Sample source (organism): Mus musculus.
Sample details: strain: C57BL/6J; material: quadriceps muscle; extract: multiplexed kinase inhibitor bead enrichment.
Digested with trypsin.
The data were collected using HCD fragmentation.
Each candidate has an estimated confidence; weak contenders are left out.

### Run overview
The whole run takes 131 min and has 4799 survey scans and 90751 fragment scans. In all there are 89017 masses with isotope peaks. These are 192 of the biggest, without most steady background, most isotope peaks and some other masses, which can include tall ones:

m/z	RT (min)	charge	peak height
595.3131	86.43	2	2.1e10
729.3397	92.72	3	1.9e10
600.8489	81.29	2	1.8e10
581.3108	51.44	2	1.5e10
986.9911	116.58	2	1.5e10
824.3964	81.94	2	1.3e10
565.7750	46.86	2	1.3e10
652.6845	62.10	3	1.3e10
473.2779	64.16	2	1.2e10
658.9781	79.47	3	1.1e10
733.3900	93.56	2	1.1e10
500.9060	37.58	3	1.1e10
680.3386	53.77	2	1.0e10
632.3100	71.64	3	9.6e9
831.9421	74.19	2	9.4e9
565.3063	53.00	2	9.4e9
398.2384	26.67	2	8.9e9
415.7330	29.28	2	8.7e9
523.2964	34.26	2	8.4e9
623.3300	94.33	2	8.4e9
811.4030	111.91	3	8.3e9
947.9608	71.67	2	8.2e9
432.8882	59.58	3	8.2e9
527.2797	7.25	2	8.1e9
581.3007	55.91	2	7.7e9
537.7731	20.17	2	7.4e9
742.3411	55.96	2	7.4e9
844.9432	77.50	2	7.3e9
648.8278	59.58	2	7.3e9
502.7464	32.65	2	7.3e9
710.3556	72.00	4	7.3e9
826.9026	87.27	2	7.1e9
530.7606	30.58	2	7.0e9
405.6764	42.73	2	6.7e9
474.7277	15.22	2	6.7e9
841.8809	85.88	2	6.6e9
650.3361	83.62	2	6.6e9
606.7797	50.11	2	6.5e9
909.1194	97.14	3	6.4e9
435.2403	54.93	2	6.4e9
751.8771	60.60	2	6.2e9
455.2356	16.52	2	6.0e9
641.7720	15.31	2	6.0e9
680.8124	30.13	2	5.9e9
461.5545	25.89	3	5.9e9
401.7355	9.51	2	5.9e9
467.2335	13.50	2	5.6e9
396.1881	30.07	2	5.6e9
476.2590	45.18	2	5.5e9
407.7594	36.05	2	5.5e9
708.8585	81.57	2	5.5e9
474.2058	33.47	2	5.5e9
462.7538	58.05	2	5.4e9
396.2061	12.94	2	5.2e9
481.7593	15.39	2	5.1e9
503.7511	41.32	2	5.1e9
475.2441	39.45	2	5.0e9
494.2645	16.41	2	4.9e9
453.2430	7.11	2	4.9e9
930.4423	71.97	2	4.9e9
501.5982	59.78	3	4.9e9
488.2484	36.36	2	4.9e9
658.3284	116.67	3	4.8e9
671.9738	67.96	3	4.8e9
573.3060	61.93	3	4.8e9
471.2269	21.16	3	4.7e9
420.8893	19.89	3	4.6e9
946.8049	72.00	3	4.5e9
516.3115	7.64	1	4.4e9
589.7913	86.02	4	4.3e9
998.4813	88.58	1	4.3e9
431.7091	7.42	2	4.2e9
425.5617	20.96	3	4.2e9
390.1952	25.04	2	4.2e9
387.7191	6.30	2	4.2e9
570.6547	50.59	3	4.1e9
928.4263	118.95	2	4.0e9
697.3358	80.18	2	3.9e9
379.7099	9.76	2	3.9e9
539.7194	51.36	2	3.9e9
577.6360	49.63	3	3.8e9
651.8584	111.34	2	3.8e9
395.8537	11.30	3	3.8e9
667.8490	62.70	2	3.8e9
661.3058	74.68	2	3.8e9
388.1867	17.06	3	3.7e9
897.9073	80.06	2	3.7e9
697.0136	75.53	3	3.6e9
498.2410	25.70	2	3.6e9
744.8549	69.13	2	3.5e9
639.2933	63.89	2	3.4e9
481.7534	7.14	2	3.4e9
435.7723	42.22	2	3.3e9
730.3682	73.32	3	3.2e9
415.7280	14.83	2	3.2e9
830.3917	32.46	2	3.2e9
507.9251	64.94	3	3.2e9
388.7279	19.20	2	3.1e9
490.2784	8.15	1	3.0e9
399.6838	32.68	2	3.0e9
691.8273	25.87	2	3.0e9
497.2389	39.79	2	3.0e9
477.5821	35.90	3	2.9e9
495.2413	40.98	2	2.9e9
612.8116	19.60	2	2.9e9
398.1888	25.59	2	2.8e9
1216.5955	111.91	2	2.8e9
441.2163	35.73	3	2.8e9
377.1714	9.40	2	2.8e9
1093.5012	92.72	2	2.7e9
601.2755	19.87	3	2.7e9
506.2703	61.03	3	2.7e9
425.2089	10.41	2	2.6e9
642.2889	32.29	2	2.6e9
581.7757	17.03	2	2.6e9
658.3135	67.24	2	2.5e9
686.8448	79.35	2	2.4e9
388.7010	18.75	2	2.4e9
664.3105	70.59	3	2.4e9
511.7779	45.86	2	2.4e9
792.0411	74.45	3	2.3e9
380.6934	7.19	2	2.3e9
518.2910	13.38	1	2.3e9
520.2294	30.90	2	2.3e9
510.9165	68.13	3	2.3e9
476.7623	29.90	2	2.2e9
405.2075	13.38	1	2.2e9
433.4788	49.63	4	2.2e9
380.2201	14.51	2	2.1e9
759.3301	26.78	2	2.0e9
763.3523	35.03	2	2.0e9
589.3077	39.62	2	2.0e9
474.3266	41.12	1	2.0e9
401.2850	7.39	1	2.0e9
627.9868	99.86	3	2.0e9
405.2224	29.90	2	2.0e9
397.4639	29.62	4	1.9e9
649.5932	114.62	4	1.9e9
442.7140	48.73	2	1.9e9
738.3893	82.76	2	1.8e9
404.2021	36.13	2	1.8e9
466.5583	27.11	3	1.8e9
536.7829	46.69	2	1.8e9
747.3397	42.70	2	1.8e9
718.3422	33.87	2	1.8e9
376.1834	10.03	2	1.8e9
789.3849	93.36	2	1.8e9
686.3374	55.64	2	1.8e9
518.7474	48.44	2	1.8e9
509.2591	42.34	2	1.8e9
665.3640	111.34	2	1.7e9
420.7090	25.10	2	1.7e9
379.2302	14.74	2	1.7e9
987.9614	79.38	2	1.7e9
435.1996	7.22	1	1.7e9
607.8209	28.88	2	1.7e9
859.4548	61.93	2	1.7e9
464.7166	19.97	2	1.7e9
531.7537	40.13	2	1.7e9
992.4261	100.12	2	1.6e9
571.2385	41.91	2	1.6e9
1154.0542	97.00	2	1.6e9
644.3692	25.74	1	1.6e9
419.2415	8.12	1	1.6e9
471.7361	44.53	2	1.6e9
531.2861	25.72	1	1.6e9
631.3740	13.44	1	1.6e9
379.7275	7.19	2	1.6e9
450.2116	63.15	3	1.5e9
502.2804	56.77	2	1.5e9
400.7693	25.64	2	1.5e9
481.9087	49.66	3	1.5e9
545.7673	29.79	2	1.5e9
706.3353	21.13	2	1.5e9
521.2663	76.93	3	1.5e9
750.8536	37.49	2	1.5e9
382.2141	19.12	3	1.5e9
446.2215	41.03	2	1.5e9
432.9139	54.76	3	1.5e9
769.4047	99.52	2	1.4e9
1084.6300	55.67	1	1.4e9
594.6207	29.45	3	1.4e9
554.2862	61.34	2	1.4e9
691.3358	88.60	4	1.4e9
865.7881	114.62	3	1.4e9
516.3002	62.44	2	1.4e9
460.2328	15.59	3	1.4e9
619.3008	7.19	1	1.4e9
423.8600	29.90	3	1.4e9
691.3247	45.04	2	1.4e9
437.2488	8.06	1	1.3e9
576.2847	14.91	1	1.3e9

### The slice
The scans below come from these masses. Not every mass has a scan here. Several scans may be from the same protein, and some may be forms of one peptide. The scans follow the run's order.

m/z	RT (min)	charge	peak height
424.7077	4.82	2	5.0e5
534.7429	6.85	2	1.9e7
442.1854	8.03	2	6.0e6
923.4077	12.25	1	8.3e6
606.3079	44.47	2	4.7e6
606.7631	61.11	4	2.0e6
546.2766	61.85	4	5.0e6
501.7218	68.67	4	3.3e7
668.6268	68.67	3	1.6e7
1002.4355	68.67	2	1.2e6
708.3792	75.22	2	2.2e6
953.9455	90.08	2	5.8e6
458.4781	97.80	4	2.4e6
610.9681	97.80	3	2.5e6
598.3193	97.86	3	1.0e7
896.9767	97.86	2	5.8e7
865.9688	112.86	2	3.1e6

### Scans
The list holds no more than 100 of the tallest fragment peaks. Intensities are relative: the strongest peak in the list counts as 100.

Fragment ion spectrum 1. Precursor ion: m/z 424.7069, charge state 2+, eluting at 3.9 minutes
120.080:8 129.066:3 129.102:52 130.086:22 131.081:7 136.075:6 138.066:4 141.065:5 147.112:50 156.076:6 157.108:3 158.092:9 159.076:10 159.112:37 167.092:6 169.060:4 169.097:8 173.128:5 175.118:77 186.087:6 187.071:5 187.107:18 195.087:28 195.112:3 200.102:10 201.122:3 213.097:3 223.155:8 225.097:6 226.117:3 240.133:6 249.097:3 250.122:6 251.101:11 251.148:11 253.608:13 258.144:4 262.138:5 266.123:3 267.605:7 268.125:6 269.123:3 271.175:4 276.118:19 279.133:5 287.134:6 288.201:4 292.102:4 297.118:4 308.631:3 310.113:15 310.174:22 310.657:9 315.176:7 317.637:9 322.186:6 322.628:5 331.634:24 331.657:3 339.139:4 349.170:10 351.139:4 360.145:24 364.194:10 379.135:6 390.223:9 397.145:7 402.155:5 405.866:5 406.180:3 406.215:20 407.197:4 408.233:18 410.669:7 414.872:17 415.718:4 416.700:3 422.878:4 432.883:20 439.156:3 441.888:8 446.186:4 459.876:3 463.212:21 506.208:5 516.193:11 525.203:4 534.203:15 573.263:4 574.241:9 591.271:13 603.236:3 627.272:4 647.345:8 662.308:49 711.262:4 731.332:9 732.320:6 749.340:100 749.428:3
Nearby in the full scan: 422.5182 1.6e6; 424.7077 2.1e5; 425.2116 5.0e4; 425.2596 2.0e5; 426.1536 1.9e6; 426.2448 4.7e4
Identified fragments:
147.112 → y1 +K
262.138 → y2 +D
349.170 → y3 +S
463.212 → y4 +N
591.271 → y5 +Q
662.308 → y6 +A
331.657 → y6(2+)
749.340 → y7 +S
187.107 → b2 +VS
258.144 → b3 +A
129.102 → y1-18
130.086 → y1-17
446.186 → y4-17
573.263 → y5-18
574.241 → y5-17
287.134 → y5-18(2+)
731.332 → y7-18
169.097 → b2-18
240.133 → b3-18
159.112 → a2
First choice: VSAQNSDK
Assignment confidence: 99%
Lower-ranked matches: none
From: Nebulin (Neb, A0A571BF58)

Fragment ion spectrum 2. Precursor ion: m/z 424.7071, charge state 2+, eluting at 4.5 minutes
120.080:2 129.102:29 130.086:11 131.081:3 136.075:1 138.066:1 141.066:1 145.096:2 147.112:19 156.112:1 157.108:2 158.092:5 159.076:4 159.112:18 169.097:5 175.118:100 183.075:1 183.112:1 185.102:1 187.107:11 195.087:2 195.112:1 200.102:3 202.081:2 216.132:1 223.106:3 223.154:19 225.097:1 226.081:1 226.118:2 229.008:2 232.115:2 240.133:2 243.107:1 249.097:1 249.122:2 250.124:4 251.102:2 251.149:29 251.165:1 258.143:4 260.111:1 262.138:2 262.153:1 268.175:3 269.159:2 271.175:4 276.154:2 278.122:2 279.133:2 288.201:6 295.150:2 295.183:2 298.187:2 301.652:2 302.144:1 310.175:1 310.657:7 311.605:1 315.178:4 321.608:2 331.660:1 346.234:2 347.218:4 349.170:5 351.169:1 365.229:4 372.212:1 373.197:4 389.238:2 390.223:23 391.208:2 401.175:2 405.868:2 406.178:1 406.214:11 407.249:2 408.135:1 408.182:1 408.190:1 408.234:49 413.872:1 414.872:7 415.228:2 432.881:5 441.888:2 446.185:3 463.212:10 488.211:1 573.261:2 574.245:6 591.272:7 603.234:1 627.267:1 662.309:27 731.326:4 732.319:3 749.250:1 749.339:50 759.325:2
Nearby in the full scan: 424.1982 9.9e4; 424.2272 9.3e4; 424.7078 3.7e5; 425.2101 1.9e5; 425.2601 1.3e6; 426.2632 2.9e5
Same precursor as scan 1. Recurring here: that scan's y1, y2, y3, y4, y5, y6, y6(2+) and y7.
Identified fragments:
147.112 → y1 +K
262.138 → y2 +D
349.170 → y3 +S
463.212 → y4 +N
591.272 → y5 +Q
662.309 → y6 +A
331.660 → y6(2+)
749.339 → y7 +S
187.107 → b2 +VS
258.143 → b3 +A
129.102 → y1-18
130.086 → y1-17
446.185 → y4-17
223.106 → y4-18(2+)
573.261 → y5-18
574.245 → y5-17
731.326 → y7-18
732.319 → y7-17
169.097 → b2-18
240.133 → b3-18
159.112 → a2
401.175 → internal-SAQN
First choice: VSAQNSDK
Assignment confidence: 99%
Lower-ranked matches: none
From: Nebulin (Neb, A0A571BF58)

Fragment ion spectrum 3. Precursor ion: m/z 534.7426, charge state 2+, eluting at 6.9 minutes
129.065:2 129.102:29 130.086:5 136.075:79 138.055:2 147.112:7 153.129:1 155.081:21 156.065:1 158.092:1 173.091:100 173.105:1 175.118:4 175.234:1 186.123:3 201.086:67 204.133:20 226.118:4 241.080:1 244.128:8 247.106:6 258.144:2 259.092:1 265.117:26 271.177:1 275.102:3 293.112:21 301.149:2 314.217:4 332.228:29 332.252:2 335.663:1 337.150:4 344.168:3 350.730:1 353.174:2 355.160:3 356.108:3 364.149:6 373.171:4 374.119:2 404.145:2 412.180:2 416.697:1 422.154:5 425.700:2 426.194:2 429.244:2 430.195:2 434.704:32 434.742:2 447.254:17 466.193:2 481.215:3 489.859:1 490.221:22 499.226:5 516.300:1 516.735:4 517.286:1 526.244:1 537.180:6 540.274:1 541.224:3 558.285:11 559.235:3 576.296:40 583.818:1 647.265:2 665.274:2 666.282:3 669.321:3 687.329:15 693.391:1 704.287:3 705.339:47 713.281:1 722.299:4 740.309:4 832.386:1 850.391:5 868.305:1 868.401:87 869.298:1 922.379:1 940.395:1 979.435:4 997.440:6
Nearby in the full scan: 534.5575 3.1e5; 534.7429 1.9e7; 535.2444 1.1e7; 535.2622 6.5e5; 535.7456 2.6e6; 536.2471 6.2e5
Identified fragments:
147.112 → y1 +K
204.133 → y2 +G
332.228 → y3 +K
447.254 → y4 +D
576.296 → y5 +E
705.339 → y6 +E
353.174 → y6(2+)
868.401 → y7 +Y
434.704 → y7(2+)
997.440 → y8 +E
499.226 → y8(2+)
201.086 → b2 +AE
364.149 → b3 +Y
922.379 → b8
129.102 → y1-18
130.086 → y1-17
186.123 → y2-18
314.217 → y3-18
429.244 → y4-18
558.285 → y5-18
687.329 → y6-18
344.168 → y6-18(2+)
850.391 → y7-18
425.700 → y7-18(2+)
426.194 → y7-17(2+)
979.435 → y8-18
490.221 → y8-18(2+)
173.091 → a2
241.080 → internal-EE-18
244.128 → internal-DK
259.092 → internal-EE
265.117 → internal-EY-28
275.102 → internal-EY-18
293.112 → internal-EY
301.149 → internal-DKG
355.160 → internal-EDK-18
356.108 → internal-EED-18
373.171 → internal-EDK
374.119 → internal-EED
404.145 → internal-EYE-18
422.154 → internal-EYE
430.195 → internal-EDKG
537.180 → internal-YEED
136.075 → imm Y
First choice: AEYEEDKGK
Assignment confidence: 99%
Lower-ranked matches: none
From: Nebulin (Neb, A0A571BF58)

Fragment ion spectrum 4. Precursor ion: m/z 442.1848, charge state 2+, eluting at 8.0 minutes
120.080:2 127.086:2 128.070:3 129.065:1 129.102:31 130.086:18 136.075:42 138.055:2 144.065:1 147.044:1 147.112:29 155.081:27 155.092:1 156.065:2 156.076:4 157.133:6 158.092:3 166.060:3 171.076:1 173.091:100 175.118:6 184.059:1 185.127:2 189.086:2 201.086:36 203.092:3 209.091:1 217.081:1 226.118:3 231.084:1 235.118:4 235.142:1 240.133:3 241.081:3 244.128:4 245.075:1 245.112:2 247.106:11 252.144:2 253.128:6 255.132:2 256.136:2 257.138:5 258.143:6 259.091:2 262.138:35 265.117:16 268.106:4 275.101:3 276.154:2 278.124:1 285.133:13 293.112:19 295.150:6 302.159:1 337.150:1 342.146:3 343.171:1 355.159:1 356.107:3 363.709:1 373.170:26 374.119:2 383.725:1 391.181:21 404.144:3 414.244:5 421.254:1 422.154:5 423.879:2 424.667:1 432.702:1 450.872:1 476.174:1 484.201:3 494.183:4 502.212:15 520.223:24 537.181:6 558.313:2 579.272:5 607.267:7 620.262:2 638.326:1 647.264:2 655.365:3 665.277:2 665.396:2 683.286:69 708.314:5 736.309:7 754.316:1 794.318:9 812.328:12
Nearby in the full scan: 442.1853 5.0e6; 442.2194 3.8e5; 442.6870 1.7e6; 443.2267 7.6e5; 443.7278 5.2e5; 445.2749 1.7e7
Relative to scan 3, the neutral mass is about 185.12 Da lighter. Shared peaks include scan 3's b2 and y1. Moved by the same mass, divided by the ion's charge: that scan's y4 to 262.138 (y2 here), y5 to 391.181 (y3 here), y6 to 520.223 (y4 here), y7 to 683.286 (y5 here), y7(2+) to 342.146 (y5(2+) here).
Identified fragments:
147.112 → y1 +K
262.138 → y2 +D
391.181 → y3 +E
520.223 → y4 +E
683.286 → y5 +Y
342.146 → y5(2+)
812.328 → y6 +E
201.086 → b2 +AE
129.102 → y1-18
130.086 → y1-17
244.128 → y2-18
245.112 → y2-17
373.170 → y3-18
502.212 → y4-18
665.277 → y5-18
794.318 → y6-18
173.091 → a2
217.081 → internal-ED-28
241.081 → internal-EE-18
245.075 → internal-ED
259.091 → internal-EE
265.117 → internal-EY-28
275.101 → internal-EY-18
293.112 → internal-EY
356.107 → internal-EED-18
374.119 → internal-EED
404.144 → internal-EYE-18
422.154 → internal-EYE
537.181 → internal-YEED
136.075 → imm Y
First choice: AEYEEDK
Assignment confidence: 99%
Lower-ranked matches: none
From: Nebulin (Neb, A0A571BF58)

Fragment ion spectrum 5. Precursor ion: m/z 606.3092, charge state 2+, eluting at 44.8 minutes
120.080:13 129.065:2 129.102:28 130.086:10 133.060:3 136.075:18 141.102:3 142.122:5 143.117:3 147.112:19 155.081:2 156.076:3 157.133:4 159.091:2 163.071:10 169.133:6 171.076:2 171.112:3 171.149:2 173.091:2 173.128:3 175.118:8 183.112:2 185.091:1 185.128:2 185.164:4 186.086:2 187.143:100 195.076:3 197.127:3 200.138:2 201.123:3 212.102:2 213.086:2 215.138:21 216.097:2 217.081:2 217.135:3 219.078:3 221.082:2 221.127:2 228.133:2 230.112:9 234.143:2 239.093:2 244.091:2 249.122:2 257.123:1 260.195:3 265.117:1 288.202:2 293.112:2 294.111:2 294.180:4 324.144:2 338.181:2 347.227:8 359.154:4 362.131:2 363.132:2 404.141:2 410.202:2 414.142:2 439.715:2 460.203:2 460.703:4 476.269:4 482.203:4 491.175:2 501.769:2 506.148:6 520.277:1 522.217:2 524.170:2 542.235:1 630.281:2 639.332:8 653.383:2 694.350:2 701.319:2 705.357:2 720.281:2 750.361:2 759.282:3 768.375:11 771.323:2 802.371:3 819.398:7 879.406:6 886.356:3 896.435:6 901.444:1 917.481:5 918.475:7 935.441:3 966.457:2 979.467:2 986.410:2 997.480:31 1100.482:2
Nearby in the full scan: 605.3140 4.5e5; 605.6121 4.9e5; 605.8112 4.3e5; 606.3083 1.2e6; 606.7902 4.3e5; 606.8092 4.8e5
Identified fragments:
147.112 → y1 +K
260.195 → y2 +I
347.227 → y3 +S
476.269 → y4 +E
639.332 → y5 +Y
768.375 → y6 +E
896.435 → y7 +Q
997.480 → y8 +T
215.138 → b2 +TI
129.102 → y1-18
130.086 → y1-17
750.361 → y6-18
879.406 → y7-17
439.715 → y7-18(2+)
979.467 → y8-18
197.127 → b2-18
187.143 → a2
173.128 → internal-SI-28
183.112 → internal-SI-18
201.123 → internal-SI
212.102 → internal-TQ-18
217.081 → internal-ES
230.112 → internal-TQ
265.117 → internal-EY-28
293.112 → internal-EY
359.154 → internal-TQE
522.217 → internal-TQEY
136.075 → imm Y
First choice: TITQEYESIK
Assignment confidence: 99%
Lower-ranked matches: none
From: Nebulin (Neb, A0A571BF58)

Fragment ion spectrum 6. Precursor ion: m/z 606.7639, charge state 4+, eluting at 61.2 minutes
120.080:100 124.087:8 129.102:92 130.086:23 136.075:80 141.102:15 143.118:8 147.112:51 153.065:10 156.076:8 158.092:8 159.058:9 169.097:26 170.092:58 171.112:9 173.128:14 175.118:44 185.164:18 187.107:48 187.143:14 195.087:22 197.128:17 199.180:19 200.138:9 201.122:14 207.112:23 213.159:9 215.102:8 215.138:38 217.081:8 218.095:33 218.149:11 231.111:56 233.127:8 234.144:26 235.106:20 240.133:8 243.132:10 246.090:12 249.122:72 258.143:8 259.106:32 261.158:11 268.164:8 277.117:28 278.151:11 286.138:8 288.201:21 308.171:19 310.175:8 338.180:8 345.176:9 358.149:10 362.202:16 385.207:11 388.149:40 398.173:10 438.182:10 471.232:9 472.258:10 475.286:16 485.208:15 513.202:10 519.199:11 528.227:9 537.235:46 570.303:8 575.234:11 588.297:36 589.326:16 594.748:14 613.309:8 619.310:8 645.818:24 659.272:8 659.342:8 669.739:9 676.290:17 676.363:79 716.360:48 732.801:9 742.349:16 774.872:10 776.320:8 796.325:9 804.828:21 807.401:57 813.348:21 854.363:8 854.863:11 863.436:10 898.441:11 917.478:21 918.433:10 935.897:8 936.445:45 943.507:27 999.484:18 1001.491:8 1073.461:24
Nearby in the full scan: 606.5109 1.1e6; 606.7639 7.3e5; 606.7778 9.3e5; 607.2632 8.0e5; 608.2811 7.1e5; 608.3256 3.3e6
Identified fragments:
147.112 → y1 +K
278.151 → y2 +M
438.182 → y3 +C[Carbamidomethyl]
676.290 → y5 +TH
813.348 → y6 +H
1073.461 → y8 +PY
537.235 → y8(2+)
594.748 → y9(2+) +D
659.272 → y10(2+) +E
732.801 → y11(2+) +F
776.320 → y12(2+) +S
804.828 → y13(2+) +G
854.363 → y14(2+) +V
935.897 → y15(2+) +Y
246.090 → b2 +NM
129.102 → y1-18
130.086 → y1-17
796.325 → y6-17
398.173 → y6-18(2+)
528.227 → y8-18(2+)
218.095 → a2
308.171 → internal-LGH
358.149 → internal-GHY
471.232 → internal-LGHY
120.080 → imm F
136.075 → imm Y
854.863 → y14(2+) M+1
First choice: NMLGHYVGSFEDPYHTHC[Carbamidomethyl]MK as its M+1 isotope
Assignment confidence: 99%
Lower-ranked matches: none
From: Nebulin (Neb, A0A571BF58)

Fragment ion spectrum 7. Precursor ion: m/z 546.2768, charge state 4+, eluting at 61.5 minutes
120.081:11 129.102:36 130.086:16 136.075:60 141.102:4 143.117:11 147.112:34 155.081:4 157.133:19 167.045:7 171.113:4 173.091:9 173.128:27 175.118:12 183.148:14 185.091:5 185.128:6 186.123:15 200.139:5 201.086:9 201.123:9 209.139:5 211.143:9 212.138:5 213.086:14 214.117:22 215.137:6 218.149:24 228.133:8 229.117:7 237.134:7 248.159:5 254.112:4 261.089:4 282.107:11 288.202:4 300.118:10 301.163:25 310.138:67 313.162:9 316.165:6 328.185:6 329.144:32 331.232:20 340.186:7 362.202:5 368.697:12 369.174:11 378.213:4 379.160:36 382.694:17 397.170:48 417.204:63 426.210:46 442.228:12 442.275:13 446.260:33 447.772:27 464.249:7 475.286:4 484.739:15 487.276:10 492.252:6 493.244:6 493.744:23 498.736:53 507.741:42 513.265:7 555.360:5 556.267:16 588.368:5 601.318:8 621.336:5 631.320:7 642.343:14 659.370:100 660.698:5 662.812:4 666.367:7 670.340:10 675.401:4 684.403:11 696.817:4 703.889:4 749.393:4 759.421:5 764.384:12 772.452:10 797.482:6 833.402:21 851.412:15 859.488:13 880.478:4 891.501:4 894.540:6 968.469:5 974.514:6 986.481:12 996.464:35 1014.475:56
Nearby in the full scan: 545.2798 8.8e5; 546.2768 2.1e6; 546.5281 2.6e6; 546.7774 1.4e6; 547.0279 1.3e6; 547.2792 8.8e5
Identified fragments:
147.112 → y1 +K
218.149 → y2 +A
331.232 → y3 +L
446.260 → y4 +D
659.370 → y6 +NV
772.452 → y7 +I
859.488 → y8 +S
974.514 → y9 +D
237.134 → b2 +HV
487.276 → b4 +LH
601.318 → b5 +N
301.163 → b5(2+)
764.384 → b6 +Y
382.694 → b6(2+)
851.412 → b7 +S
426.210 → b7(2+)
1014.475 → b8 +Y
507.741 → b8(2+)
556.267 → b9(2+) +P
129.102 → y1-18
130.086 → y1-17
200.139 → y2-18
201.123 → y2-17
642.343 → y6-17
378.213 → y7-17(2+)
833.402 → b7-18
417.204 → b7-18(2+)
996.464 → b8-18
498.736 → b8-18(2+)
696.817 → b12-18(2+)
209.139 → a2
986.481 → a8
157.133 → internal-LA-28
185.091 → internal-PD-28
185.128 → internal-LA
186.123 → internal-NV-28
213.086 → internal-PD
214.117 → internal-NV
228.133 → internal-IN
229.117 → internal-DL
282.107 → internal-PDS-18
300.118 → internal-PDS
310.138 → internal-PPD
328.185 → internal-VDL
329.144 → internal-NVD
397.170 → internal-PPDS
442.228 → internal-INVD
136.075 → imm Y
First choice: HVLHNYSYPPDSINVDLAK
Assignment confidence: 99%
Lower-ranked matches: none
From: Nebulin (Neb, A0A571BF58)

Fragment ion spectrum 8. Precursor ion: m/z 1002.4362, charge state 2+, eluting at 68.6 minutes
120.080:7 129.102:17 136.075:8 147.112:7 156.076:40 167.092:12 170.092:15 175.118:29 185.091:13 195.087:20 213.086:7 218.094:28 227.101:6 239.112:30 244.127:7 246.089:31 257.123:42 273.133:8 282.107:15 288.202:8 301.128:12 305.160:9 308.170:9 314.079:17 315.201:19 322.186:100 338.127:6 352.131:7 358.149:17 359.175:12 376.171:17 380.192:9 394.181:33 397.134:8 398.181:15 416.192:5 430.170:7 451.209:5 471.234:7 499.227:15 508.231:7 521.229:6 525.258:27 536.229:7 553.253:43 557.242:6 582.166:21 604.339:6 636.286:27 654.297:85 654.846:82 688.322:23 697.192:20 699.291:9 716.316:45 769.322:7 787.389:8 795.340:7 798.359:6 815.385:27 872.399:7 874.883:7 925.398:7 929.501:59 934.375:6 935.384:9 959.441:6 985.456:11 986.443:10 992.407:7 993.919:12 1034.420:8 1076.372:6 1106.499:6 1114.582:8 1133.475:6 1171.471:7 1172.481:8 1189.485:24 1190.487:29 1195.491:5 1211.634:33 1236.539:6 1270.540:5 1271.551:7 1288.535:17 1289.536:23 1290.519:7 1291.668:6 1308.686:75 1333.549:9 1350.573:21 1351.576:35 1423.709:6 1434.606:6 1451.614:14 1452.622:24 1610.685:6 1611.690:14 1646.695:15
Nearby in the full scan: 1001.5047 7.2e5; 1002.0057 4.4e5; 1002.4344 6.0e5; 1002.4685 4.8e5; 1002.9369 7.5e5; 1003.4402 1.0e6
Identified fragments:
156.076 → y1 +H
257.123 → y2 +T
394.181 → y3 +H
557.242 → y4 +Y
654.297 → y5 +P
769.322 → y6 +D
1189.485 → y10
1451.614 → y12 +YV
246.089 → b2 +NM
359.175 → b3 +L
416.192 → b4 +G
553.253 → b5 +H
716.316 → b6 +Y
815.385 → b7 +V
872.399 → b8 +G
959.441 → b9 +S
1106.499 → b10 +F
1350.573 → b12 +ED
1610.685 → b14 +PY
239.112 → y2-18
376.171 → y3-18
636.286 → y5-18
1171.471 → y10-18
1270.540 → y11-18
398.181 → b4-18
536.229 → b5-17
699.291 → b6-17
798.359 → b7-17
1333.549 → b12-17
218.094 → a2
525.258 → a5
688.322 → a6
787.389 → a7
993.919 → prec-17(2+)
244.127 → internal-VGS
308.170 → internal-LGH
358.149 → internal-GHY
471.234 → internal-LGHY
499.227 → internal-PYHT
120.080 → imm F
136.075 → imm Y
1172.481 → y10-18 M+1
1190.487 → y10 M+1
1271.551 → y11-18 M+1
1351.576 → b12 M+1
1452.622 → y12 M+1
First choice: NMLGHYVGSFEDPYHTH
Assignment confidence: 99%
Lower-ranked matches: none
From: Nebulin (Neb, A0A571BF58)

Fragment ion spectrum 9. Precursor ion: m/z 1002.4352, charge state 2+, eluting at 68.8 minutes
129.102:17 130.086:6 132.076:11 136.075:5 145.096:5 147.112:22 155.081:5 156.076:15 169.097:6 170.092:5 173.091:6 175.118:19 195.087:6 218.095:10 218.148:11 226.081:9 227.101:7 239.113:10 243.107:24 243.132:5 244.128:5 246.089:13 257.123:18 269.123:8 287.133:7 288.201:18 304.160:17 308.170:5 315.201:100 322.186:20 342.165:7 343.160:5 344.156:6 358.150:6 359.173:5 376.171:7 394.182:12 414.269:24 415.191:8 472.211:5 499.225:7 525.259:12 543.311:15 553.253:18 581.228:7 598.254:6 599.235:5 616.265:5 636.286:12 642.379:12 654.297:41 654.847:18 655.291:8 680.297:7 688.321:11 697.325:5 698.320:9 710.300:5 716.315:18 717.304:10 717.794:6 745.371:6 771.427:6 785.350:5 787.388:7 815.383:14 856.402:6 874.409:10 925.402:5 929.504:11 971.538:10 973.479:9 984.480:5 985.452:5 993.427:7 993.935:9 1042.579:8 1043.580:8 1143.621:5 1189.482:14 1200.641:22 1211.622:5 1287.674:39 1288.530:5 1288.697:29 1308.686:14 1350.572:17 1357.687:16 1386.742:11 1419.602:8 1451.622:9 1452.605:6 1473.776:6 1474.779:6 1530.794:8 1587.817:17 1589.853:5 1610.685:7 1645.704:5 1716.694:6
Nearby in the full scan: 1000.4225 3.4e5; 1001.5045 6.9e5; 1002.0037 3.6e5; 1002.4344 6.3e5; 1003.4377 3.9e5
The same precursor as scan 8 and at about the same time. Shared peaks include scan 8's b12, b14, y1, y2, y3, y5, y10 and y12.
Identified fragments:
156.076 → y1 +H
257.123 → y2 +T
394.182 → y3 +H
654.297 → y5 +PY
1189.482 → y10
1451.622 → y12 +YV
1645.704 → y14 +GH
246.089 → b2 +NM
359.173 → b3 +L
553.253 → b5 +GH
716.315 → b6 +Y
815.383 → b7 +V
1350.572 → b12
1610.685 → b14 +PY
239.113 → y2-18
376.171 → y3-18
636.286 → y5-18
717.304 → y12-18(2+)
218.095 → a2
525.259 → a5
688.321 → a6
787.388 → a7
993.427 → prec-18(2+)
244.128 → internal-VGS
308.170 → internal-LGH
358.150 → internal-GHY
499.225 → internal-PYHT
136.075 → imm Y
993.935 → prec-18(2+) M+1
First choice: NMLGHYVGSFEDPYHTH
Assignment confidence: 99%
Lower-ranked matches: none
From: Nebulin (Neb, A0A571BF58)

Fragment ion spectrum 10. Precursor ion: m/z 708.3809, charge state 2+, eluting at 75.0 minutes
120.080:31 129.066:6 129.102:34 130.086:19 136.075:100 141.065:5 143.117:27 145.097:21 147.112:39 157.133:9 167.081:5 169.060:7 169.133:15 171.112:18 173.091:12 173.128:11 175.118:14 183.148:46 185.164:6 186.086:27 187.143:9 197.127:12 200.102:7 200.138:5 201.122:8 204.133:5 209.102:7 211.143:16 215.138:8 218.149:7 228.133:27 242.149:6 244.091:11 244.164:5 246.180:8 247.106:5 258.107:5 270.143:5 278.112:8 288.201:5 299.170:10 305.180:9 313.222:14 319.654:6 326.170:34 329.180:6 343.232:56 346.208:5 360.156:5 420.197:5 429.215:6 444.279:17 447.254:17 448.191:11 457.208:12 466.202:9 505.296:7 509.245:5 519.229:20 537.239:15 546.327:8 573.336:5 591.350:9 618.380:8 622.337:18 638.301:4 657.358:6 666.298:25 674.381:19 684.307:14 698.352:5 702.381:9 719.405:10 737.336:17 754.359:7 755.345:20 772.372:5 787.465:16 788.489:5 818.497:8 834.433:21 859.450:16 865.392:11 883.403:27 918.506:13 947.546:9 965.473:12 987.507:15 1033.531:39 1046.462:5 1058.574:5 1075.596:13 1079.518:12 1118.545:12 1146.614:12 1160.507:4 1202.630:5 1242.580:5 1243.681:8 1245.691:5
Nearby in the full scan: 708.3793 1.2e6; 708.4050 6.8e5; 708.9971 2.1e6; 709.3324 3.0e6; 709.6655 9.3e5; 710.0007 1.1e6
Identified fragments:
147.112 → y1 +K
218.149 → y2 +A
346.208 → y3 +Q
447.254 → y4 +T
546.327 → y5 +V
674.381 → y6 +Q
787.465 → y7 +I
918.506 → y8 +M
1033.531 → y9 +D
1146.614 → y10 +L
622.337 → y11(2+) +P
173.091 → b2 +TA
270.143 → b3 +P
129.102 → y1-18
130.086 → y1-17
200.138 → y2-18
201.122 → y2-17
329.180 → y3-17
657.358 → y6-17
145.097 → a2
242.149 → a3
326.170 → internal-PLD
360.156 → internal-LDM
457.208 → internal-PLDM
698.352 → internal-PLDMIQ
First choice: TAPLDMIQVTQAK
Assignment confidence: 99%
Lower-ranked matches: none
From: Nebulin (Neb, A0A571BF58)

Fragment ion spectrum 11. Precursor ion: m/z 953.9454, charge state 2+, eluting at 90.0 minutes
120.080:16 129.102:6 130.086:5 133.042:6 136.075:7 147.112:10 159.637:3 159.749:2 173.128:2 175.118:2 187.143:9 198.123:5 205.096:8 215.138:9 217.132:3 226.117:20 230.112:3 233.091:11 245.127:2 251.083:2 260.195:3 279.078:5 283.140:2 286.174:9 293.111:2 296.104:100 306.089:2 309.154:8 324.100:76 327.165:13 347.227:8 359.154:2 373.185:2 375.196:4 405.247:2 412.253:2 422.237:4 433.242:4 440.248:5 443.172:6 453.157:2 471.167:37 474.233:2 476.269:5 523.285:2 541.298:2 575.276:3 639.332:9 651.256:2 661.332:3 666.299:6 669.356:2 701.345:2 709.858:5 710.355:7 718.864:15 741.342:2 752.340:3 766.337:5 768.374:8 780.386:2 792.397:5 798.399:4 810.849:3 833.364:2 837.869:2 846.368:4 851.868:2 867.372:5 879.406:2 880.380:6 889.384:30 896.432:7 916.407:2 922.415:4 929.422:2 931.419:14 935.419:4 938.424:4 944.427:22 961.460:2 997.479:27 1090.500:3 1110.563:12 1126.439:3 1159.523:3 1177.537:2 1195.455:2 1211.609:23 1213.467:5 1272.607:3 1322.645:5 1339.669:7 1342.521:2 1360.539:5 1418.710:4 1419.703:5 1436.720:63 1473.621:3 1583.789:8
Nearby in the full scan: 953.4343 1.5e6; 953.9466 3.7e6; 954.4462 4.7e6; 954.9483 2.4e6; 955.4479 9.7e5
Against scan 5, this peptide measures about 695.27 Da heavier. Shared peaks include scan 5's y1, y2, y3, y4, y5, y6, y7 and y8.
Identified fragments:
147.112 → y1 +K
260.195 → y2 +I
347.227 → y3 +S
476.269 → y4 +E
639.332 → y5 +Y
768.374 → y6 +E
896.432 → y7 +Q
997.479 → y8 +T
1110.563 → y9 +I
1211.609 → y10 +T
1339.669 → y11 +Q
1436.720 → y12 +P
718.864 → y12(2+)
1583.789 → y13 +F
792.397 → y13(2+)
324.100 → b2 +C[Carbamidomethyl]Y
471.167 → b3 +F
129.102 → y1-18
130.086 → y1-17
879.406 → y7-17
1322.645 → y11-17
661.332 → y11-18(2+)
1418.710 → y12-18
1419.703 → y12-17
709.858 → y12-18(2+)
710.355 → y12-17(2+)
306.089 → b2-18
453.157 → b3-18
133.042 → a1
296.104 → a2
443.172 → a3
187.143 → internal-TI-28
198.123 → internal-PQ-28
215.138 → internal-TI
217.132 → internal-FP-28
226.117 → internal-PQ
230.112 → internal-QT
245.127 → internal-FP
293.111 → internal-EY
309.154 → internal-PQT-18
327.165 → internal-PQT
359.154 → internal-TQE
373.185 → internal-FPQ
440.248 → internal-PQTI
474.233 → internal-FPQT
541.298 → internal-PQTIT
669.356 → internal-PQTITQ
120.080 → imm F
136.075 → imm Y
First choice: C[Carbamidomethyl]YFPQTITQEYESIK
Assignment confidence: 99%
Lower-ranked matches: none
From: Nebulin (Neb, A0A571BF58)

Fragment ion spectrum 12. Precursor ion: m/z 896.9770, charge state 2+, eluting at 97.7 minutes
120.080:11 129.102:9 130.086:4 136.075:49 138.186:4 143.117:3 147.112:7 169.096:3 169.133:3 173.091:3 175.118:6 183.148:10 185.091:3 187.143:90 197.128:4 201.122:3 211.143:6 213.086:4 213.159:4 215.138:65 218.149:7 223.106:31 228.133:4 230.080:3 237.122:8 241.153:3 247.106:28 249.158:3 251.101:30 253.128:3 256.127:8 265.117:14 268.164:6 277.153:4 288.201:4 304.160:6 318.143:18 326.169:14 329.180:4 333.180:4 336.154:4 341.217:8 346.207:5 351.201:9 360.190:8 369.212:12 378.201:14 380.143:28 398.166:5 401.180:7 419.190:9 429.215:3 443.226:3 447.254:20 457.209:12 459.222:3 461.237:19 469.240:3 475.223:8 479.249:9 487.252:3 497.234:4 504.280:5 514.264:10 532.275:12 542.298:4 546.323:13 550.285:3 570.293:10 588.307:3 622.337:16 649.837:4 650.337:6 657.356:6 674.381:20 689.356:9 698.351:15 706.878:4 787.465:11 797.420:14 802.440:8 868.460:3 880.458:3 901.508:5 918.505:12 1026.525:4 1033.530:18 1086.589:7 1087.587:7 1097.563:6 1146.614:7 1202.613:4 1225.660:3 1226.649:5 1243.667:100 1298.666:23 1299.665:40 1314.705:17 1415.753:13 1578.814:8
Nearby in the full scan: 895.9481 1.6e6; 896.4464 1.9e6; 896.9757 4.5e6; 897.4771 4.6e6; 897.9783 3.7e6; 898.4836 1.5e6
Against scan 10, the neutral mass is about 377.19 Da heavier. The peaks in common include scan 10's y4, y5, y6, y7, y8, y9, y10 and y11(2+). Moved by the same mass: that scan's b2 to 550.285 (b5 here).
Identified fragments:
147.112 → y1 +K
218.149 → y2 +A
346.207 → y3 +Q
447.254 → y4 +T
546.323 → y5 +V
674.381 → y6 +Q
787.465 → y7 +I
918.505 → y8 +M
1033.530 → y9 +D
1146.614 → y10 +L
1243.667 → y11 +P
622.337 → y11(2+)
1314.705 → y12 +A
1415.753 → y13 +T
1578.814 → y14 +Y
215.138 → b2 +TI
378.201 → b3 +Y
479.249 → b4 +T
550.285 → b5 +A
129.102 → y1-18
130.086 → y1-17
201.122 → y2-17
329.180 → y3-17
657.356 → y6-17
1225.660 → y11-18
1226.649 → y11-17
197.128 → b2-18
360.190 → b3-18
461.237 → b4-18
532.275 → b5-18
187.143 → a2
169.096 → internal-AP
173.091 → internal-TA
183.148 → internal-PL-28
211.143 → internal-PL
228.133 → internal-QV
237.122 → internal-YT-28
247.106 → internal-YT-18
249.158 → internal-IY-28
265.117 → internal-YT
277.153 → internal-IY
318.143 → internal-YTA-18
326.169 → internal-PLD
336.154 → internal-YTA
341.217 → internal-IQV
457.209 → internal-PLDM
570.293 → internal-PLDMI
698.351 → internal-PLDMIQ
136.075 → imm Y
First choice: TIYTAPLDMIQVTQAK
Assignment confidence: 99%
Lower-ranked matches: none
From: Nebulin (Neb, A0A571BF58)

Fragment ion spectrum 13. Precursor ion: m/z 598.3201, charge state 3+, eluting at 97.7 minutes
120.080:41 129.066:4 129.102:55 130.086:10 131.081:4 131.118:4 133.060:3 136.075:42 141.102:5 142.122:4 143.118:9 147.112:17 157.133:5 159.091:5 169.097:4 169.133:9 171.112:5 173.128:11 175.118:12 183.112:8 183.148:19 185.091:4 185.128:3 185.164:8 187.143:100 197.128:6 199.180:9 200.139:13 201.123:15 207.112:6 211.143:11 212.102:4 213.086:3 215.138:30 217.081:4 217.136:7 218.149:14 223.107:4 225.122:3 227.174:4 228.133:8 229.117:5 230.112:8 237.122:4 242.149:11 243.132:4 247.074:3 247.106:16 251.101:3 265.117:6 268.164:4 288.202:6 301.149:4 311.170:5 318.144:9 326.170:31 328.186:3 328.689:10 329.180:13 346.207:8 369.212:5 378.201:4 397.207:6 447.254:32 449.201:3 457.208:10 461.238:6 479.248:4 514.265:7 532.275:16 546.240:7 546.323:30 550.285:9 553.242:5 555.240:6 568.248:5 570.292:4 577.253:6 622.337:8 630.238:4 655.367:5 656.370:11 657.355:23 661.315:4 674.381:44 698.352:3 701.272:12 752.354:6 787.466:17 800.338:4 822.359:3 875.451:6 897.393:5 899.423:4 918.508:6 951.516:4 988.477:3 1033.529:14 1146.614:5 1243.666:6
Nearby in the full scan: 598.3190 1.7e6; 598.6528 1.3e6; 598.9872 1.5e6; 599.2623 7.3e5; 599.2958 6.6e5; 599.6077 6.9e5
Same neutral mass as scan 12, in a different charge state and at about the same time. The peaks in common include scan 12's y5, y6, y7, y8, y9, y10, y11 and y11(2+).
Identified fragments:
147.112 → y1 +K
218.149 → y2 +A
346.207 → y3 +Q
447.254 → y4 +T
546.323 → y5 +V
674.381 → y6 +Q
787.466 → y7 +I
918.508 → y8 +M
1033.529 → y9 +D
1146.614 → y10 +L
1243.666 → y11 +P
622.337 → y11(2+)
215.138 → b2 +TI
378.201 → b3 +Y
479.248 → b4 +T
550.285 → b5 +A
875.451 → b8 +PLD
129.102 → y1-18
130.086 → y1-17
200.139 → y2-18
201.123 → y2-17
329.180 → y3-17
656.370 → y6-18
657.355 → y6-17
328.689 → y6-18(2+)
197.128 → b2-18
461.238 → b4-18
532.275 → b5-18
988.477 → b9-18
187.143 → a2
141.102 → internal-AP-28
169.097 → internal-AP
183.148 → internal-PL-28
211.143 → internal-PL
212.102 → internal-TQ-18
228.133 → internal-QV
229.117 → internal-LD
230.112 → internal-TQ
237.122 → internal-YT-28
242.149 → internal-IQ
247.074 → internal-DM
247.106 → internal-YT-18
265.117 → internal-YT
301.149 → internal-TQA
326.170 → internal-PLD
397.207 → internal-APLD
457.208 → internal-PLDM
570.292 → internal-PLDMI
698.352 → internal-PLDMIQ
136.075 → imm Y
First choice: TIYTAPLDMIQVTQAK
Assignment confidence: 99%
Lower-ranked matches: none
From: Nebulin (Neb, A0A571BF58)

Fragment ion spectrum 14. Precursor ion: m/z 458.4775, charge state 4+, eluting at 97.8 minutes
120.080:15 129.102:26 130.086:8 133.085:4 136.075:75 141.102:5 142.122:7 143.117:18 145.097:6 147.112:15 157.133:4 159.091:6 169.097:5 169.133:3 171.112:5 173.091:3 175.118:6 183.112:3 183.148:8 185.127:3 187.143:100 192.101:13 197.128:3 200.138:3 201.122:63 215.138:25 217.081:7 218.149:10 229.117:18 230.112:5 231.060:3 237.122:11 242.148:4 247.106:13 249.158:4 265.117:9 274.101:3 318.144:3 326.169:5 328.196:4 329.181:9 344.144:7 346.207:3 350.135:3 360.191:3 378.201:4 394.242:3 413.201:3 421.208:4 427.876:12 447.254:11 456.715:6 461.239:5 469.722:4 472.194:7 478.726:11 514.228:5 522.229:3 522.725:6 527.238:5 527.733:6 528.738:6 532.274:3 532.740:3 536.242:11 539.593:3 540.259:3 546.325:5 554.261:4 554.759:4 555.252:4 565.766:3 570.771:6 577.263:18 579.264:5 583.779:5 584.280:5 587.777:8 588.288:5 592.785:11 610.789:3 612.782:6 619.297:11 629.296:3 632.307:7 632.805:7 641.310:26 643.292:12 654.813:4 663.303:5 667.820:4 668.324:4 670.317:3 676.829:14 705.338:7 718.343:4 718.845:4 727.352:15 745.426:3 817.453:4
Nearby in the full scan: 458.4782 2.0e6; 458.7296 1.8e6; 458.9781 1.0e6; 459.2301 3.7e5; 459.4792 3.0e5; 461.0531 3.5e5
Relative to scan 12, the neutral mass is about 37.94 Da heavier. Shared peaks include scan 12's b2, b3, y1, y2, y3, y4 and y5. Moved by the same mass, divided by the ion's charge: scan 12's y11(2+) to 641.310.
Identified fragments:
147.112 → y1 +K
218.149 → y2 +A
346.207 → y3 +Q
447.254 → y4 +T
546.325 → y5 +V
536.242 → y9(2+)
592.785 → y10(2+) +L
641.310 → y11(2+) +P
676.829 → y12(2+) +A
727.352 → y13(2+) +T
215.138 → b2 +TI
378.201 → b3 +Y
129.102 → y1-18
130.086 → y1-17
200.138 → y2-18
201.122 → y2-17
328.196 → y3-18
329.181 → y3-17
527.238 → y9-18(2+)
527.733 → y9-17(2+)
583.779 → y10-18(2+)
632.307 → y11-18(2+)
667.820 → y12-18(2+)
718.343 → y13-18(2+)
718.845 → y13-17(2+)
197.128 → b2-18
360.191 → b3-18
461.239 → b4-18
532.274 → b5-18
187.143 → a2
141.102 → internal-AP-28
145.097 → internal-TA-28
169.097 → internal-AP
173.091 → internal-TA
230.112 → internal-TQ
237.122 → internal-YT-28
242.148 → internal-IQ
247.106 → internal-YT-18
265.117 → internal-YT
136.075 → imm Y
584.280 → y10-18(2+) M+1
632.805 → y11-18(2+) M+1
668.324 → y12-18(2+) M+1
First choice: TIYTAPLDMIQVTQAK with a calcium ion in place of two protons (+37.947 Da) (unlocalised)
Assignment confidence: 90%
Lower-ranked matches: none
From: Nebulin (Neb, A0A571BF58)

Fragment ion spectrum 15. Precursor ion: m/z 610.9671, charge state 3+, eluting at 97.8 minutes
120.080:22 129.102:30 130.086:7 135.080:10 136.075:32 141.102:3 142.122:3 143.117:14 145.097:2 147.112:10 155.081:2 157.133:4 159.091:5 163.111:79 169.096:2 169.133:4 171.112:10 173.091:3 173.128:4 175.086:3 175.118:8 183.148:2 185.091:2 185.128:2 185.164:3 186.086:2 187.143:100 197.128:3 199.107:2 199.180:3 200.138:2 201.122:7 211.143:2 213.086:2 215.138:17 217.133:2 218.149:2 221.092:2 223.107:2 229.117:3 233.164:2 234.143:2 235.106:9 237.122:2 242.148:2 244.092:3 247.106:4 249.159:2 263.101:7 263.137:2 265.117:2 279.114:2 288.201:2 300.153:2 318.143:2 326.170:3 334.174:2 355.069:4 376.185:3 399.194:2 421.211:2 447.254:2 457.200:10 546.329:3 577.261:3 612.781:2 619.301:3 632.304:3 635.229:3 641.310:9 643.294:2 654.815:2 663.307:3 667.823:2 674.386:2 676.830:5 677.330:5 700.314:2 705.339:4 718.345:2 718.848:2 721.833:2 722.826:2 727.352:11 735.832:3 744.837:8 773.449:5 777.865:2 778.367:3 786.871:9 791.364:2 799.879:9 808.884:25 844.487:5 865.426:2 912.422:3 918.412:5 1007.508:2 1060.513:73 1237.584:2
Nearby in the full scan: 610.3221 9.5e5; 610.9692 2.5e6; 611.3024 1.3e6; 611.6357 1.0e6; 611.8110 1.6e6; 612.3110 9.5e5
The same neutral mass as scan 14, at another charge and at about the same time. The peaks in common include scan 14's b2, y1, y2, y4, y11(2+), y12(2+) and y13(2+).
Identified fragments:
147.112 → y1 +K
218.149 → y2 +A
447.254 → y4 +TQ
674.386 → y6 +QV
641.310 → y11(2+)
676.830 → y12(2+) +A
727.352 → y13(2+) +T
808.884 → y14(2+) +Y
865.426 → y15(2+) +I
215.138 → b2 +TI
129.102 → y1-18
130.086 → y1-17
200.138 → y2-18
201.122 → y2-17
632.304 → y11-18(2+)
667.823 → y12-18(2+)
718.345 → y13-18(2+)
799.879 → y14-18(2+)
197.128 → b2-18
187.143 → a2
136.075 → imm Y
677.330 → y12(2+) M+1
718.848 → y13-18(2+) M+1
First choice: TIYTAPLDMIQVTQAK and a calcium ion in place of two protons (+37.947 Da), position not fixed by the fragments
Assignment confidence: 90%
Lower-ranked matches: none
From: Nebulin (Neb, A0A571BF58)

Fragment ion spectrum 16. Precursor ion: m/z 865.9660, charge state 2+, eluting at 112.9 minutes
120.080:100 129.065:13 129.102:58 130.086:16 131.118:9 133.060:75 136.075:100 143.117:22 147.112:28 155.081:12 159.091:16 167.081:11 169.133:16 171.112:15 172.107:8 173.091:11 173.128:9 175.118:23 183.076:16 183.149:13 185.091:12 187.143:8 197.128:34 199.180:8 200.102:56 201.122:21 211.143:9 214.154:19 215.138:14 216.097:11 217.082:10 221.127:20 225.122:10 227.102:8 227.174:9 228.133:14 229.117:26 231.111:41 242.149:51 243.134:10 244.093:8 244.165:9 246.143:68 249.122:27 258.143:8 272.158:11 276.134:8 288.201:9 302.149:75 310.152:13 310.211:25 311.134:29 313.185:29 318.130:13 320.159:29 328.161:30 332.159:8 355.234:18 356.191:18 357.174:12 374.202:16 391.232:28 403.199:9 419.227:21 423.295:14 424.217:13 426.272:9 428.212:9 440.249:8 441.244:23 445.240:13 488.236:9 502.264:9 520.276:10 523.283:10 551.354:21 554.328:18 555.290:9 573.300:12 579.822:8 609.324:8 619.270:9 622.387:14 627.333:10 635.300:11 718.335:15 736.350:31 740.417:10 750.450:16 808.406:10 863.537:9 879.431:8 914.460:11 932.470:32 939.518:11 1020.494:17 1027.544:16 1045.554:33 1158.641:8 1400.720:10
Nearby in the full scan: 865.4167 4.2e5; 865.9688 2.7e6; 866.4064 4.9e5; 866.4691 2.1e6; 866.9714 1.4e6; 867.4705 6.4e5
Identified fragments:
133.060 → y1 +N
246.143 → y2 +L
374.202 → y3 +Q
445.240 → y4 +A
573.300 → y5 +Q
249.122 → b2 +FT
320.159 → b3 +A
419.227 → b4 +V
520.276 → b5 +T
635.300 → b6 +D
736.350 → b7 +T
932.470 → b9 +PV
1045.554 → b10 +L
1158.641 → b11 +L
228.133 → y2-18
229.117 → y2-17
356.191 → y3-18
357.174 → y3-17
428.212 → y4-17
231.111 → b2-18
302.149 → b3-18
502.264 → b5-18
718.335 → b7-18
914.460 → b9-18
1027.544 → b10-18
221.127 → a2
391.232 → a4
272.158 → internal-TAV
310.211 → internal-PVL
313.185 → internal-LQA
318.130 → internal-TDT
328.161 → internal-QAQ
355.234 → internal-LLQ
423.295 → internal-PVLL
426.272 → internal-LLQA
441.244 → internal-LQAQ
551.354 → internal-PVLLQ
622.387 → internal-PVLLQA
120.080 → imm F
First choice: FTAVTDTPVLLQAQLN
Assignment confidence: 99%
Lower-ranked matches: none
From: Nebulin (Neb, A0A571BF58)

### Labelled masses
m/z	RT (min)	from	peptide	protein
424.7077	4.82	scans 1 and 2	VSAQNSDK	Neb
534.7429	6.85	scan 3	AEYEEDKGK	Neb
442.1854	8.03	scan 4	AEYEEDK	Neb
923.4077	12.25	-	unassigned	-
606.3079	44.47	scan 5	TITQEYESIK	Neb
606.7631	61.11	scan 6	NMLGHYVGSFEDPYHTHC[Carbamidomethyl]MK as its M+1 isotope	Neb
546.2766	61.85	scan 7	HVLHNYSYPPDSINVDLAK	Neb
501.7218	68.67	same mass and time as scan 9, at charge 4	NMLGHYVGSFEDPYHTH	Neb
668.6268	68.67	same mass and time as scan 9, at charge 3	NMLGHYVGSFEDPYHTH	Neb
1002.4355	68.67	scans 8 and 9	NMLGHYVGSFEDPYHTH	Neb
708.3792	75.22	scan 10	TAPLDMIQVTQAK	Neb
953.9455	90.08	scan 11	C[Carbamidomethyl]YFPQTITQEYESIK	Neb
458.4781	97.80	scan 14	TIYTAPLDMIQVTQAK + a calcium ion in place of two protons (+37.947 Da) (site open)	Neb
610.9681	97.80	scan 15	TIYTAPLDMIQVTQAK and a calcium ion in place of two protons (+37.947 Da), position not fixed by the fragments	Neb
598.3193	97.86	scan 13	TIYTAPLDMIQVTQAK	Neb
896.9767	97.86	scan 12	TIYTAPLDMIQVTQAK	Neb
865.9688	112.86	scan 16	FTAVTDTPVLLQAQLN	Neb

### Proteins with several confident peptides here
- Scans 1, 2, 3, 4, 5, 6, 7, 8, 9, 10, 11, 12, 13, 14, 15 and 16: 11 peptides of Nebulin (Neb, A0A571BF58). These scans cover residues 671-698, 702-725, 744-759, 886-901 and 914-932 of its 7523 residues.